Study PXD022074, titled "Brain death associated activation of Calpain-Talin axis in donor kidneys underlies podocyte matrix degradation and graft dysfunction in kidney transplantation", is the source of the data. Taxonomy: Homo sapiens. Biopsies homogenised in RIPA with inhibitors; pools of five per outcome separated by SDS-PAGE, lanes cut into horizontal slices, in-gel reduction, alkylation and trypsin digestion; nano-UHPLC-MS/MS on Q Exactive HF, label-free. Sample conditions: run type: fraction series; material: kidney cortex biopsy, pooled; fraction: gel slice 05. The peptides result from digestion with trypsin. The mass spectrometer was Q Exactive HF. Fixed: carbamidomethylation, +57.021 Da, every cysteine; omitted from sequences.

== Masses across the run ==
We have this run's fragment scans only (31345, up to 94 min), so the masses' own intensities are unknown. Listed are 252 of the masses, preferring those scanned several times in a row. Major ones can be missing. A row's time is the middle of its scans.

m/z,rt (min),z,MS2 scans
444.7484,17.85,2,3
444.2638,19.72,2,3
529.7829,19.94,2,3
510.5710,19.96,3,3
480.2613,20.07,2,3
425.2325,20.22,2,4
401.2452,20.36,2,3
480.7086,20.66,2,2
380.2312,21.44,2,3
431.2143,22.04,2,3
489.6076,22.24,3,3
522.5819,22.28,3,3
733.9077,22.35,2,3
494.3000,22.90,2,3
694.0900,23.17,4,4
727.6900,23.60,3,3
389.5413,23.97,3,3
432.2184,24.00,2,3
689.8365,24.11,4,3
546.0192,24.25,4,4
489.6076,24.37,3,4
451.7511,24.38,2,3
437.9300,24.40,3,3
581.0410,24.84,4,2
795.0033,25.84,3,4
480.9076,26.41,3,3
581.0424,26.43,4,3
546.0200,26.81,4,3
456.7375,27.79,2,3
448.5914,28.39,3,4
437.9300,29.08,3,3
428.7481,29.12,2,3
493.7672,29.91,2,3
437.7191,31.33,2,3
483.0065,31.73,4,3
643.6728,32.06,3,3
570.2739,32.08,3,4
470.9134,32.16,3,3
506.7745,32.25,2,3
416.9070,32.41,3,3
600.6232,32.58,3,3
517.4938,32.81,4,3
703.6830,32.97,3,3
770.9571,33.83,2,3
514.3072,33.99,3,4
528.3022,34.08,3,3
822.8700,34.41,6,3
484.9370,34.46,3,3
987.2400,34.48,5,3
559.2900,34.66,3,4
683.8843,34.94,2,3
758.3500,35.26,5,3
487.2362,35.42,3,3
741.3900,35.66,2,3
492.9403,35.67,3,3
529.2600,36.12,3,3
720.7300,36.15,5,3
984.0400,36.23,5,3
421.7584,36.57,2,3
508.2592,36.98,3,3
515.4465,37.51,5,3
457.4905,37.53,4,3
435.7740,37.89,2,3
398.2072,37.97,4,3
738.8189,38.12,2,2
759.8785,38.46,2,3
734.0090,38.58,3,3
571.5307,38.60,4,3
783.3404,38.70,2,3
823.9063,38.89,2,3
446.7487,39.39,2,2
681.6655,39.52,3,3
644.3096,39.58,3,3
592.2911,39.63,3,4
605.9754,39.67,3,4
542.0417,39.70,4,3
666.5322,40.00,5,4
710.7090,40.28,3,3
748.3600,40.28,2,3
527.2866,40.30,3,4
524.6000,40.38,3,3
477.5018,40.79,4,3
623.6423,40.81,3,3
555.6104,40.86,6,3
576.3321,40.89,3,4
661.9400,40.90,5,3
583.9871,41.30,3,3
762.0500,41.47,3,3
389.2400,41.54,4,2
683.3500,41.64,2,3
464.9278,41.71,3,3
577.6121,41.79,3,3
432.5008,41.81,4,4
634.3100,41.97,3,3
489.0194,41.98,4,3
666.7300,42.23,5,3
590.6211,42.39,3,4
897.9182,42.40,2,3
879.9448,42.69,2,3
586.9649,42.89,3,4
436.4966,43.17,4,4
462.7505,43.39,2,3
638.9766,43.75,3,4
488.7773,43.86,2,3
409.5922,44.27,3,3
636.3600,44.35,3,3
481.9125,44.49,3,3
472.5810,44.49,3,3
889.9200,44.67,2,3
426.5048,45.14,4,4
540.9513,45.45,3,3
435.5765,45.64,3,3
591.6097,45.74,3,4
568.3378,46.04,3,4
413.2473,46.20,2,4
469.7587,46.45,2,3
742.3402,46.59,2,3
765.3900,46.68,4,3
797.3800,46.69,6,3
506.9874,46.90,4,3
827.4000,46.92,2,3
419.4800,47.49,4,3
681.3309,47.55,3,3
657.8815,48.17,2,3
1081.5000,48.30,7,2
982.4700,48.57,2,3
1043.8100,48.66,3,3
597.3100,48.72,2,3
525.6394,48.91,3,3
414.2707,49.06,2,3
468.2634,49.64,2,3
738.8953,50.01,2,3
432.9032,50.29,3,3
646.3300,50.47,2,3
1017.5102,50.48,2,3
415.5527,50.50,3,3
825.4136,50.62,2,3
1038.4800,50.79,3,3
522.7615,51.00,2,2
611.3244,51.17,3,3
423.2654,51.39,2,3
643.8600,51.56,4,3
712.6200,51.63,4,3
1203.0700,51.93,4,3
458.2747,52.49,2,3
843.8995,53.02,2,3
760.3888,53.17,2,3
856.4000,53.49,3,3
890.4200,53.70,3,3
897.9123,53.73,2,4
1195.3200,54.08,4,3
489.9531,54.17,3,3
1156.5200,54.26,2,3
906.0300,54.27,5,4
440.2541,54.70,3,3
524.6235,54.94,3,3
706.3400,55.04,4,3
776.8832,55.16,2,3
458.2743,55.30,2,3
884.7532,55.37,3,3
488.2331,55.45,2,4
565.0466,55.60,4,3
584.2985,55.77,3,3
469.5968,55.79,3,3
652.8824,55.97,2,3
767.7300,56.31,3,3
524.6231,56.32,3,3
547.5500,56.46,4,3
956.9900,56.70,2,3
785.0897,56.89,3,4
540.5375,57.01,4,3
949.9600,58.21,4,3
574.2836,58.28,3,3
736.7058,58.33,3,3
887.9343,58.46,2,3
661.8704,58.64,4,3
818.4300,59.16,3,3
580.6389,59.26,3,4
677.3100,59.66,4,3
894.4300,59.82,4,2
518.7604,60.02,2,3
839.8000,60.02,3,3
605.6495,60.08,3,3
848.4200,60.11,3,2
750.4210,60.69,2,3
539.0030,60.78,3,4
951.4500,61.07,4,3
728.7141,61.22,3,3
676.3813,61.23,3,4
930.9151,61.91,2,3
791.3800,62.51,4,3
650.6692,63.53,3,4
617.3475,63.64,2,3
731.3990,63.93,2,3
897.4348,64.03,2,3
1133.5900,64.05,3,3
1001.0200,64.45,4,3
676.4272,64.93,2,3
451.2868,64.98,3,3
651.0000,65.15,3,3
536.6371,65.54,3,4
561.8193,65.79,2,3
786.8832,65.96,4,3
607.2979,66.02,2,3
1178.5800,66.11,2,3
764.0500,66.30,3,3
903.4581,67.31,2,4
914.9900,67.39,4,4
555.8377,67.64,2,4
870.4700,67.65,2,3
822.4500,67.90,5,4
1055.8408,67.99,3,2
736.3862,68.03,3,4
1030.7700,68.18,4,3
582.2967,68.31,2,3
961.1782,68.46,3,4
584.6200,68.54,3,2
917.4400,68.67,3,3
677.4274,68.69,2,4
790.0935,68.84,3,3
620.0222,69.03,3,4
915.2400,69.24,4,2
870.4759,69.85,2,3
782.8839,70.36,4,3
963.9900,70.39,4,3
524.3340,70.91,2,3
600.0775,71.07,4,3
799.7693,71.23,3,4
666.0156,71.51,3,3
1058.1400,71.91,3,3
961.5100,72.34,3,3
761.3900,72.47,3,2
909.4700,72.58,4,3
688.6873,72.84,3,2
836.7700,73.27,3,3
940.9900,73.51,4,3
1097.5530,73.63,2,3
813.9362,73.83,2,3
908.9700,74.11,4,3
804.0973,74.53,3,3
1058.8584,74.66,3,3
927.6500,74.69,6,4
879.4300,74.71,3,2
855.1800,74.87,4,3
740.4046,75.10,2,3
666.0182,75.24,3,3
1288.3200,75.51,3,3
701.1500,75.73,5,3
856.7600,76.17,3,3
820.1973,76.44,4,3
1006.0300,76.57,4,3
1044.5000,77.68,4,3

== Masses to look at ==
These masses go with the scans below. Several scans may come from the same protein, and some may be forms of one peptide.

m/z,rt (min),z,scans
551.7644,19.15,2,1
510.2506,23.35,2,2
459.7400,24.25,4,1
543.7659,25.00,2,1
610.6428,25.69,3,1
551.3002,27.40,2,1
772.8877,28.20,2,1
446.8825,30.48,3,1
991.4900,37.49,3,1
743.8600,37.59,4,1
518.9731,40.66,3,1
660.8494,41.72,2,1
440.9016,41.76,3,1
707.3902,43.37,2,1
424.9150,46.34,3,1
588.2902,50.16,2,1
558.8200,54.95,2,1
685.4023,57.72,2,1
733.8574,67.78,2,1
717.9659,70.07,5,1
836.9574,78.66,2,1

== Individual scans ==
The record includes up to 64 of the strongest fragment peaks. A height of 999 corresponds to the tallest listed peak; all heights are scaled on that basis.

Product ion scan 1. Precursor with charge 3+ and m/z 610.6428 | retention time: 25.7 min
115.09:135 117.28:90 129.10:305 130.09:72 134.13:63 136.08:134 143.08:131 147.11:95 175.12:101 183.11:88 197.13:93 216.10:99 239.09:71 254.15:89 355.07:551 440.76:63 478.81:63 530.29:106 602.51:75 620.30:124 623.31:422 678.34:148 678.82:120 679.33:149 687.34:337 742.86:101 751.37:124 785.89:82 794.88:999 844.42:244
Labelled peaks: [(175.12, "y1 +R"), (530.29, "y8(2+)"), (623.31, "y10(2+) +GE"), (687.34, "y11(2+) +Q"), (751.37, "y12(2+) +Q"), (794.88, "y13(2+) +S"), (844.42, "y14(2+) +V"), (143.08, "b2 +AA"), (678.34, "y11-H2O(2+)"), (678.82, "y11-NH3(2+)"), (742.86, "y12-NH3(2+)"), (785.89, "y13-H2O(2+)"), (115.09, "a2"), (216.10, "int SQ")]
First choice: AAVSQQGEQLQTERER
Match probability: 0.90
Competing matches: -
Source protein: FYVE and coiled-coil domain-containing protein 1 (FYCO1, Q9BQS8)

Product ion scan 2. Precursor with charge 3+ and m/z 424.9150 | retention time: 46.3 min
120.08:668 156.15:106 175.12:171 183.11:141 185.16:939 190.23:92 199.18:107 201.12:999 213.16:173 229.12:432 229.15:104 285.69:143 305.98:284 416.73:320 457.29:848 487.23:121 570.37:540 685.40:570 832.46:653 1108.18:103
Labelled peaks: [(175.12, "y1 +R"), (457.29, "y4 +GPK"), (229.15, "y4(2+)"), (570.37, "y5 +I"), (285.69, "y5(2+)"), (685.40, "y6 +D"), (832.46, "y7 +F"), (416.73, "y7(2+)"), (213.16, "b2 +IV"), (185.16, "a2"), (201.12, "int VE-CO"), (229.12, "int VE"), (120.08, "imm. F")]
First choice: IVEVFDIGPKR
Match probability: 0.99
Competing matches: -
Source protein: Collagen alpha-1(XII) chain (COL12A1, Q99715)

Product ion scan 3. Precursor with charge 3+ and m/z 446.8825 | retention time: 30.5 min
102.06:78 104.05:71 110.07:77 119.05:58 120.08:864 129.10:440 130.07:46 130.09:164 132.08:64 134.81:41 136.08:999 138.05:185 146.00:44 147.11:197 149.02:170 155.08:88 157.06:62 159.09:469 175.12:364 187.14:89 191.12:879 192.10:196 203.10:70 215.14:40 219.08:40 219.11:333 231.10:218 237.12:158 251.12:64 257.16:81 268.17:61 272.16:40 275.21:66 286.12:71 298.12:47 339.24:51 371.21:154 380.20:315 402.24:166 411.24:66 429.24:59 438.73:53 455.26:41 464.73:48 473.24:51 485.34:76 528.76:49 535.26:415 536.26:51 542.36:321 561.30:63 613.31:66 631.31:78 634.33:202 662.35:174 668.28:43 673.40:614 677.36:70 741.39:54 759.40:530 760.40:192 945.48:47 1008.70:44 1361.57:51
Labelled peaks: [(147.11, "y1 +K"), (561.30, "y4 +ERE"), (662.35, "y5 +T"), (759.40, "y6 +P"), (380.20, "y6(2+)"), (945.48, "y7 +W"), (473.24, "y7(2+)"), (129.10, "y1-H2O"), (130.09, "y1-NH3"), (741.39, "y6-H2O"), (464.73, "y7-NH3(2+)"), (528.76, "y8-H2O(2+)"), (237.12, "a2"), (102.06, "imm. E"), (136.08, "imm. Y"), (159.09, "imm. W")]
First choice: YTEWPTEREK
Match probability: 0.99
Competing matches: -
Source protein: Rho guanine nucleotide exchange factor 12 (ARHGEF12, Q9NZN5)

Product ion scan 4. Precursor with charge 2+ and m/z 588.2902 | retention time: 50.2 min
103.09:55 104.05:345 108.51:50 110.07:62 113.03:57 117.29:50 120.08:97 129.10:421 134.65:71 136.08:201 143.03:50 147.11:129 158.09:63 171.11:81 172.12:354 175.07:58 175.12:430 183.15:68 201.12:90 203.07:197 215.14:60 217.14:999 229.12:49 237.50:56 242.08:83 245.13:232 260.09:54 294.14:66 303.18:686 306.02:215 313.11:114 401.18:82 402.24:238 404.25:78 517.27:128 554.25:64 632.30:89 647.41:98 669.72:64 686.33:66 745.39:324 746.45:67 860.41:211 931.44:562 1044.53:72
Labelled peaks: [(175.12, "y1 +R"), (402.24, "y3 +LN"), (517.27, "y4 +D"), (632.30, "y5 +D"), (745.39, "y6 +L"), (860.41, "y7 +D"), (931.44, "y8 +A"), (1044.53, "y9 +L"), (245.13, "b2 +ML"), (158.09, "y1-NH3"), (217.14, "a2"), (104.05, "imm. M")]
First choice: MLADLDDLNR
Match probability: 0.99
Competing matches: -
Source protein: FYVE and coiled-coil domain-containing protein 1 (FYCO1, Q9BQS8)

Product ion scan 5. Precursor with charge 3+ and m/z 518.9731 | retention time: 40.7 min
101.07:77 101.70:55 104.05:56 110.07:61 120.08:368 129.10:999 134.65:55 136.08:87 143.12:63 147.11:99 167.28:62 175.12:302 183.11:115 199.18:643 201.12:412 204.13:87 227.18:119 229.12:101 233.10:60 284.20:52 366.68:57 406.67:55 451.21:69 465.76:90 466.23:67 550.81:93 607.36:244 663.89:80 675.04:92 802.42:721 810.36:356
Labelled peaks: [(175.12, "y1 +R"), (802.42, "y6"), (465.76, "y7(2+) +K"), (550.81, "y9(2+) +GL"), (607.36, "y10(2+) +L"), (229.12, "b2 +EV"), (201.12, "a2"), (284.20, "int LLG")]
First choice: EVLLGLKPCEIKR
Match probability: 0.99
Competing matches: -
Source protein: Rho guanine nucleotide exchange factor 12 (ARHGEF12, Q9NZN5)

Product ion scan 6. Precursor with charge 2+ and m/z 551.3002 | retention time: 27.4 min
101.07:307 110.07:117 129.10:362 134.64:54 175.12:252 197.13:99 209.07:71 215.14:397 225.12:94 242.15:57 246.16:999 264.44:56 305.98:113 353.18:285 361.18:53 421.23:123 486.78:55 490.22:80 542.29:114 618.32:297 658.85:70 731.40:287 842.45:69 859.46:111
Labelled peaks: [(175.12, "y1 +R"), (246.16, "y2 +A"), (361.18, "y3 +D"), (490.22, "y4 +E"), (618.32, "y5 +K"), (731.40, "y6 +L"), (859.46, "y7 +Q"), (486.78, "y8(2+) +L"), (842.45, "y7-NH3"), (421.23, "y7-H2O(2+)"), (225.12, "b2-H2O"), (353.18, "b3-H2O"), (215.14, "a2"), (542.29, "precursor-H2O(2+)"), (242.15, "int LQ"), (101.07, "imm. Q")]
First choice: ELQLKEDAR
Match probability: 0.99
Competing matches: -
Source protein: FYVE and coiled-coil domain-containing protein 1 (FYCO1, Q9BQS8)

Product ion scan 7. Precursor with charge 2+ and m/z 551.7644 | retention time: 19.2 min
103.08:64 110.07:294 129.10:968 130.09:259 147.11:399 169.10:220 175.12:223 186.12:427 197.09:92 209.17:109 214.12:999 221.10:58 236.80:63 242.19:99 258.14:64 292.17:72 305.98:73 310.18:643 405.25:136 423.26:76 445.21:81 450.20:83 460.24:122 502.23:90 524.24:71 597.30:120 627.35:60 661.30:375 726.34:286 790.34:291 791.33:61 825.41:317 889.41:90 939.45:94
Labelled peaks: [(147.11, "y1 +K"), (524.24, "y4 +M[Oxidation]TE"), (661.30, "y5 +H"), (790.34, "y6 +E"), (889.41, "y7 +V"), (445.21, "y7(2+)"), (502.23, "y8(2+) +N"), (214.12, "b2 +VN"), (129.10, "y1-H2O"), (130.09, "y1-NH3"), (258.14, "y2-H2O"), (460.24, "y4-CH4SO"), (597.30, "y5-CH4SO"), (726.34, "y6-CH4SO"), (825.41, "y7-CH4SO"), (939.45, "y8-CH4SO"), (197.09, "b2-NH3"), (186.12, "a2"), (110.07, "imm. H")]
First choice: VNVEHM[Oxidation]TEK
Match probability: 0.99
Competing matches: -
Source protein: ATP-dependent 6-phosphofructokinase, liver type (PFKL, P17858)

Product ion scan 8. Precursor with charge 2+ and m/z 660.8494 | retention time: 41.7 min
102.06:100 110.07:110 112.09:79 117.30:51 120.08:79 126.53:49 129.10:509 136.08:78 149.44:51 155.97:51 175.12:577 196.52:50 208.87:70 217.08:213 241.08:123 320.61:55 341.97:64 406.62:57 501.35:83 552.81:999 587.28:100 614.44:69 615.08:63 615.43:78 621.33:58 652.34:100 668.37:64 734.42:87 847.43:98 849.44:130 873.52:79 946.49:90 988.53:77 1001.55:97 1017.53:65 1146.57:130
Labelled peaks: [(175.12, "y1 +R"), (621.33, "y5"), (734.42, "y6 +L"), (849.44, "y7 +D"), (552.81, "y9(2+) +VR"), (217.08, "b2 +SE"), (587.28, "b5 +VRD"), (847.43, "b7 +LF"), (946.49, "b8 +V"), (1017.53, "b9 +A"), (1146.57, "b10 +E"), (988.53, "y8-NH3"), (652.34, "precursor-NH3(2+)"), (102.06, "imm. E"), (112.09, "imm. R-NH3"), (120.08, "imm. F")]
First choice: SEVRDLFVAER
Match probability: 0.99
Competing matches: -
Source protein: Rho guanine nucleotide exchange factor 12 (ARHGEF12, Q9NZN5)

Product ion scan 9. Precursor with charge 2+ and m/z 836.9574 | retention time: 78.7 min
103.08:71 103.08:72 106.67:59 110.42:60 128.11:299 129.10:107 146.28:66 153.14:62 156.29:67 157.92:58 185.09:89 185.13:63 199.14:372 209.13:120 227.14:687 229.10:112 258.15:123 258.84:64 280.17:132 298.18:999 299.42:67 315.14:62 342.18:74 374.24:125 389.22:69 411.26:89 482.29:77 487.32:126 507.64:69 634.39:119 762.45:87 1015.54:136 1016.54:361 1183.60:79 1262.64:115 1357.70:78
Labelled peaks: [(374.24, "y3 +VQK"), (487.32, "y4 +L"), (634.39, "y5 +F"), (762.45, "y6 +Q"), (1262.64, "y10"), (227.14, "b2 +[Acetyl]-LA"), (298.18, "b3 +A"), (411.26, "b4 +L"), (482.29, "b5 +A"), (129.10, "y1-H2O"), (258.15, "y2-NH3"), (209.13, "b2-H2O"), (280.17, "b3-H2O"), (128.11, "a1"), (199.14, "a2"), (185.13, "int AL"), (389.22, "int QFL")]
First choice: [Acetyl]-LAALADQWQFLVQK
Match probability: 0.85
Competing matches: -
Source protein: Spectrin alpha chain, non-erythrocytic 1 (SPTAN1, Q13813)

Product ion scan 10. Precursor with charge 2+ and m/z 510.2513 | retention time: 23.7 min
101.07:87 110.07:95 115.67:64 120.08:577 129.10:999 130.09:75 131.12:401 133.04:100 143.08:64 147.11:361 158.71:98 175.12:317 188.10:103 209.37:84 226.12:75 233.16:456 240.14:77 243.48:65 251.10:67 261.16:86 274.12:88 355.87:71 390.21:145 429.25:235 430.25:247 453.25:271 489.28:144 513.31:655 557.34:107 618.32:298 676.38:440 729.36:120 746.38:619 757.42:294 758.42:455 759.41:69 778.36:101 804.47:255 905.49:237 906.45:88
Labelled peaks: [(175.12, "y1 +R"), (390.21, "y3 +TN"), (489.28, "y4 +V"), (618.32, "y5 +E"), (746.38, "y6 +Q"), (274.12, "b2 +LC"), (729.36, "y6-NH3"), (101.07, "imm. Q"), (133.04, "imm. C(cam)")]
First choice: LCQEVTNR
Match probability: 0.99
Competing matches: -
Source protein: FYVE and coiled-coil domain-containing protein 1 (FYCO1, Q9BQS8)

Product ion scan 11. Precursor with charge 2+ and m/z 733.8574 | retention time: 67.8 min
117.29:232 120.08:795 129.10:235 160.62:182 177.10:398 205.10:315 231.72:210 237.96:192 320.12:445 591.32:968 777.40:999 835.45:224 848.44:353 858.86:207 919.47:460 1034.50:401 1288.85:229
Labelled peaks: [(591.32, "y5"), (777.40, "y6 +W"), (848.44, "y7 +A"), (919.47, "y8 +A"), (1034.50, "y9 +D"), (205.10, "b2 +GF"), (320.12, "b3 +D"), (177.10, "a2"), (120.08, "imm. F")]
First choice: GFDLDAAWPTFAR
Match probability: 0.99
Competing matches: -
Source protein: FYVE and coiled-coil domain-containing protein 1 (FYCO1, Q9BQS8)

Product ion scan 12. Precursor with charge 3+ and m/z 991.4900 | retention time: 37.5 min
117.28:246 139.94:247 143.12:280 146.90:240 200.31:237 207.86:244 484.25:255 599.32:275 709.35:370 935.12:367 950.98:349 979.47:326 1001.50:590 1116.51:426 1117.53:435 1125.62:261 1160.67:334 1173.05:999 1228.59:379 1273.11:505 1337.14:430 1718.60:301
Labelled peaks: [(950.98, "y16(2+)"), (1001.50, "y17(2+) +T"), (1116.51, "y19(2+) +DD"), (1173.05, "y20(2+) +L"), (1337.14, "y23(2+) +EAQ"), (1228.59, "y21-NH3(2+)"), (143.12, "a2")]
First choice: GLQEAQLDDTKVQEGSQEEELRQANR at M+1
Match probability: 0.60
Competing matches: -
Source protein: FYVE and coiled-coil domain-containing protein 1 (FYCO1, Q9BQS8), if the peptide is right

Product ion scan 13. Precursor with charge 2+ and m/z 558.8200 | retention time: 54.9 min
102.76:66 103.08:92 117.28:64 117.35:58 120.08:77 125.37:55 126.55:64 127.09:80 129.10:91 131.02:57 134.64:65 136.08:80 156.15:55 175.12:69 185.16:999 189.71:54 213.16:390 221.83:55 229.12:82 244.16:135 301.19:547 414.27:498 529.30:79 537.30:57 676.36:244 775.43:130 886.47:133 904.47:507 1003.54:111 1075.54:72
Against scan 2, this peptide measures about 156.10 Da lighter. The peaks in common include scan 2's b2. Shifted by that mass: that scan's y4 to 301.19 (y3 here), y5 to 414.27 (y4 here), y6 to 529.30 (y5 here), y7 to 676.36 (y6 here).
Labelled peaks: [(244.16, "y2 +PK"), (301.19, "y3 +G"), (414.27, "y4 +I"), (529.30, "y5 +D"), (676.36, "y6 +F"), (775.43, "y7 +V"), (904.47, "y8 +E"), (1003.54, "y9 +V"), (213.16, "b2 +IV"), (129.10, "y1-H2O"), (886.47, "y8-H2O"), (185.16, "a2"), (229.12, "int VE"), (120.08, "imm. F")]
First choice: IVEVFDIGPK
Match probability: 0.99
Competing matches: -
Source protein: Collagen alpha-1(XII) chain (COL12A1, Q99715)

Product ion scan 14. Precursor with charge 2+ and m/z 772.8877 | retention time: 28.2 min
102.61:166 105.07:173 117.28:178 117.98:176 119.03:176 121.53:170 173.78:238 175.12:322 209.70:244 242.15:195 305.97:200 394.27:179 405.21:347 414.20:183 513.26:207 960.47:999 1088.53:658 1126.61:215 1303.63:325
Labelled peaks: [(175.12, "y1 +R"), (405.21, "y3 +TE"), (960.47, "y8"), (1088.53, "y9 +Q"), (1303.63, "y11 +SQ"), (242.15, "b3 +AAV")]
First choice: AAVSQQGEQLQTER
Match probability: 0.90
Competing matches: -
Source protein: FYVE and coiled-coil domain-containing protein 1 (FYCO1, Q9BQS8)

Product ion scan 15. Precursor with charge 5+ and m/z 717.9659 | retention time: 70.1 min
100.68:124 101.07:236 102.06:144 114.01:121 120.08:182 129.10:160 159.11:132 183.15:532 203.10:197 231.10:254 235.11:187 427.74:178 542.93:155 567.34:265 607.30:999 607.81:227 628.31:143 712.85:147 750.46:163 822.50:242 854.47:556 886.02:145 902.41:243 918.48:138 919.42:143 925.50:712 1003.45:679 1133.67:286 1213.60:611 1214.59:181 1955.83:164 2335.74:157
Labelled peaks: [(902.41, "y8"), (1003.45, "y9 +T"), (1213.60, "y11 +PI"), (607.30, "y11(2+)"), (854.47, "b7"), (427.74, "b7(2+)"), (925.50, "b8 +A"), (129.10, "y1-H2O"), (203.10, "int TE-CO"), (231.10, "int TE"), (101.07, "imm. Q"), (102.06, "imm. E"), (120.08, "imm. F")]
First choice: IIRDLQDAVTELSKEFQEAGEPITDDSTSLHK
Match probability: 0.60
Competing matches: -
Source protein: FYVE and coiled-coil domain-containing protein 1 (FYCO1, Q9BQS8), if the peptide is right

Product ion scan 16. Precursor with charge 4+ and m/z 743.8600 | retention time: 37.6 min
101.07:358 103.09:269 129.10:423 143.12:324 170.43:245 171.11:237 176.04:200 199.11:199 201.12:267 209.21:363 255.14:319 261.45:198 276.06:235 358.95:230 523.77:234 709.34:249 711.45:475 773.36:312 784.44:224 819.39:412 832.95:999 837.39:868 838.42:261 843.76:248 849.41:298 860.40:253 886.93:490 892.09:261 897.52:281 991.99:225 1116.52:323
Labelled peaks: [(773.36, "y13(2+)"), (837.39, "y14(2+) +Q"), (886.93, "y15(2+) +V"), (1116.52, "y19(2+)"), (171.11, "b2 +GL"), (143.12, "a2"), (101.07, "imm. Q")]
First choice: GLQEAQLDDTKVQEGSQEEELRQANR at M+1
Match probability: 0.35
Competing matches: GLQ[Deamidated]EAQLDDTKVQEGSQEEELRQANR (0.15); GLQEAQ[Deamidated]LDDTKVQEGSQEEELRQANR (0.15)
The extra dalton could be deamidation or an isotope peak.
Source protein: FYVE and coiled-coil domain-containing protein 1 (FYCO1, Q9BQS8), if the peptide is right

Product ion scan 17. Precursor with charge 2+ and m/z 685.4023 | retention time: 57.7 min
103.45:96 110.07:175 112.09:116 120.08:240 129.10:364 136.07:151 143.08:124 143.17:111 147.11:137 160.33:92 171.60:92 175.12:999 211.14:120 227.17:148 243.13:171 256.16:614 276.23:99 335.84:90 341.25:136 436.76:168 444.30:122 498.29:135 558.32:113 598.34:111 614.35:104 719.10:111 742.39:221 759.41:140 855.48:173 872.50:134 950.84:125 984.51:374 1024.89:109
Labelled peaks: [(175.12, "y1 +R"), (444.30, "y3 +LR"), (759.41, "y5 +WE"), (872.50, "y6 +L"), (436.76, "y6(2+)"), (614.35, "y9(2+) +LLE"), (143.08, "b2 +AA"), (256.16, "b3 +L"), (498.29, "b5 +LE"), (598.34, "b10(2+)"), (742.39, "y5-NH3"), (855.48, "y6-NH3"), (984.51, "y7-NH3"), (227.17, "int LL"), (243.13, "int LE"), (112.09, "imm. R-NH3")]
First choice: AALLELWELRR
Match probability: 0.99
Competing matches: -
Source protein: Spectrin alpha chain, non-erythrocytic 1 (SPTAN1, Q13813)

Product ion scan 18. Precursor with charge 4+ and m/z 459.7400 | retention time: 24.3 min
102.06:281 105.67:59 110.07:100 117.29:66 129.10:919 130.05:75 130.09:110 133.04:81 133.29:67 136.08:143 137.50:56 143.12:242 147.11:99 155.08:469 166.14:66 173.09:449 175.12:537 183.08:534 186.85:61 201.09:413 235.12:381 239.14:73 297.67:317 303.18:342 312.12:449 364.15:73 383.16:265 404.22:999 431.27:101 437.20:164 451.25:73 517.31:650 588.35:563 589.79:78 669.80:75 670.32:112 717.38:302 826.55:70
Labelled peaks: no assignments
First choice: no confident match

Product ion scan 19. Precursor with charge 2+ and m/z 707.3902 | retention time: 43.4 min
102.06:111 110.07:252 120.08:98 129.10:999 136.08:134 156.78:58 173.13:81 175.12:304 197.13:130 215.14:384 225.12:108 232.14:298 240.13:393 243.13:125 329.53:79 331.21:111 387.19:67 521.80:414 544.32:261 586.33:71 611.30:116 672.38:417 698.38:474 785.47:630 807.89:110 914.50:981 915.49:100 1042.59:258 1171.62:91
Labelled peaks: [(175.12, "y1 +R"), (232.14, "y2 +G"), (331.21, "y3 +V"), (544.32, "y5 +NV"), (672.38, "y6 +Q"), (785.47, "y7 +L"), (914.50, "y8 +E"), (1042.59, "y9 +K"), (521.80, "y9(2+)"), (586.33, "y10(2+) +E"), (243.13, "b2 +EL"), (225.12, "b2-H2O"), (611.30, "b5-H2O"), (102.06, "a1"), (215.14, "a2"), (698.38, "precursor-H2O(2+)")]
First choice: ELEKELQNVVGR
Match probability: 0.99
Competing matches: -
Source protein: FYVE and coiled-coil domain-containing protein 1 (FYCO1, Q9BQS8)

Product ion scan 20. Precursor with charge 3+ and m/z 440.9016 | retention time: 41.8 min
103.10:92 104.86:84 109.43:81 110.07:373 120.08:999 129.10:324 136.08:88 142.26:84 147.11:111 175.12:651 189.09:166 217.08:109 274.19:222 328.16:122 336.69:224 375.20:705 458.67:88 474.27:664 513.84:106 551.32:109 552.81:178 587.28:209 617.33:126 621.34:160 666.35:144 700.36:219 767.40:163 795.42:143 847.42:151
The same neutral mass as scan 8, at another charge and at about the same time. Shared peaks include that scan's b2, b5, y1, y5 and y9(2+).
Labelled peaks: [(175.12, "y1 +R"), (375.20, "y3 +AE"), (474.27, "y4 +V"), (621.34, "y5 +F"), (552.81, "y9(2+)"), (217.08, "b2 +SE"), (587.28, "b5 +VRD"), (700.36, "b6 +L"), (189.09, "a2"), (120.08, "imm. F")]
First choice: SEVRDLFVAER
Match probability: 0.99
Competing matches: -
Source protein: Rho guanine nucleotide exchange factor 12 (ARHGEF12, Q9NZN5)

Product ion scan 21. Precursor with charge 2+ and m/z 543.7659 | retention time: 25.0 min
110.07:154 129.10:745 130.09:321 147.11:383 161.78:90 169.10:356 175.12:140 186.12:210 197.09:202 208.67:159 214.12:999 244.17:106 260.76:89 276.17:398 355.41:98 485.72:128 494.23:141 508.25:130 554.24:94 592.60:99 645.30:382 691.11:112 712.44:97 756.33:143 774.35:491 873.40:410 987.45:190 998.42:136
Compared with scan 7, the neutral mass is about 16.00 Da lighter. The peaks in common include that scan's b2 and y1. Moved by the same mass, divided by the ion's charge: that scan's y4 to 508.25, y5 to 645.30, y6 to 774.35, y7 to 873.40, y8(2+) to 494.23.
Labelled peaks: [(147.11, "y1 +K"), (508.25, "y4 +MTE"), (645.30, "y5 +H"), (774.35, "y6 +E"), (873.40, "y7 +V"), (987.45, "y8 +N"), (494.23, "y8(2+)"), (214.12, "b2 +VN"), (129.10, "y1-H2O"), (130.09, "y1-NH3"), (756.33, "y6-H2O"), (485.72, "y8-NH3(2+)"), (197.09, "b2-NH3"), (186.12, "a2"), (110.07, "imm. H")]
First choice: VNVEHMTEK
Match probability: 0.99
Competing matches: -
Source protein: ATP-dependent 6-phosphofructokinase, liver type (PFKL, P17858)

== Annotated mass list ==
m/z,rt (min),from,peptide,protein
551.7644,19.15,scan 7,VNVEHM[Oxidation]TEK,PFKL
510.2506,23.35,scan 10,LCQEVTNR,FYCO1
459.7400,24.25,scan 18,unassigned,-
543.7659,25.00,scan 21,VNVEHMTEK,PFKL
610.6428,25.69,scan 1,AAVSQQGEQLQTERER,FYCO1
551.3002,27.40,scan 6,ELQLKEDAR,FYCO1
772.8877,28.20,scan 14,AAVSQQGEQLQTER,FYCO1
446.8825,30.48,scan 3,YTEWPTEREK,ARHGEF12
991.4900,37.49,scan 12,GLQEAQLDDTKVQEGSQEEELRQANR at M+1 (uncertain),"FYCO1, if the peptide is right"
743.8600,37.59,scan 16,GLQEAQLDDTKVQEGSQEEELRQANR at M+1 (only a guess),"FYCO1, if the peptide is right"
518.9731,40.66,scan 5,EVLLGLKPCEIKR,ARHGEF12
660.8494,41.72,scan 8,SEVRDLFVAER,ARHGEF12
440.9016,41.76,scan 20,SEVRDLFVAER,ARHGEF12
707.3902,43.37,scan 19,ELEKELQNVVGR,FYCO1
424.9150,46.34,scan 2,IVEVFDIGPKR,COL12A1
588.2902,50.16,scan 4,MLADLDDLNR,FYCO1
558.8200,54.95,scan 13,IVEVFDIGPK,COL12A1
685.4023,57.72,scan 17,AALLELWELRR,SPTAN1
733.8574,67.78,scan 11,GFDLDAAWPTFAR,FYCO1
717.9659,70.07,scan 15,IIRDLQDAVTELSKEFQEAGEPITDDSTSLHK (uncertain),"FYCO1, if the peptide is right"
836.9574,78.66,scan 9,[Acetyl]-LAALADQWQFLVQK,SPTAN1

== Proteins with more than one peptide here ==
- Scans 1, 4, 6, 10, 11, 14 and 19: 7 peptides of FYVE and coiled-coil domain-containing protein 1 (FYCO1, Q9BQS8). These scans cover residues 168-180, 265-280, 434-442, 620-631, 1109-1116 and 1123-1132 of its 1478 residues. Scans 12, 15 and 16 may belong here too.
- Scans 2 and 13: 2 peptides of Collagen alpha-1(XII) chain (COL12A1, Q99715). These scans cover residues 1225-1235 of its 3063 residues.
- Scans 3, 5, 8 and 20: 3 peptides of Rho guanine nucleotide exchange factor 12 (ARHGEF12, Q9NZN5). These scans cover residues 776-788, 950-959 and 1203-1213 of its 1544 residues.
- Scans 9 and 17: 2 peptides of Spectrin alpha chain, non-erythrocytic 1 (SPTAN1, Q13813). These scans cover residues 450-460 and 1633-1646 of its 2472 residues.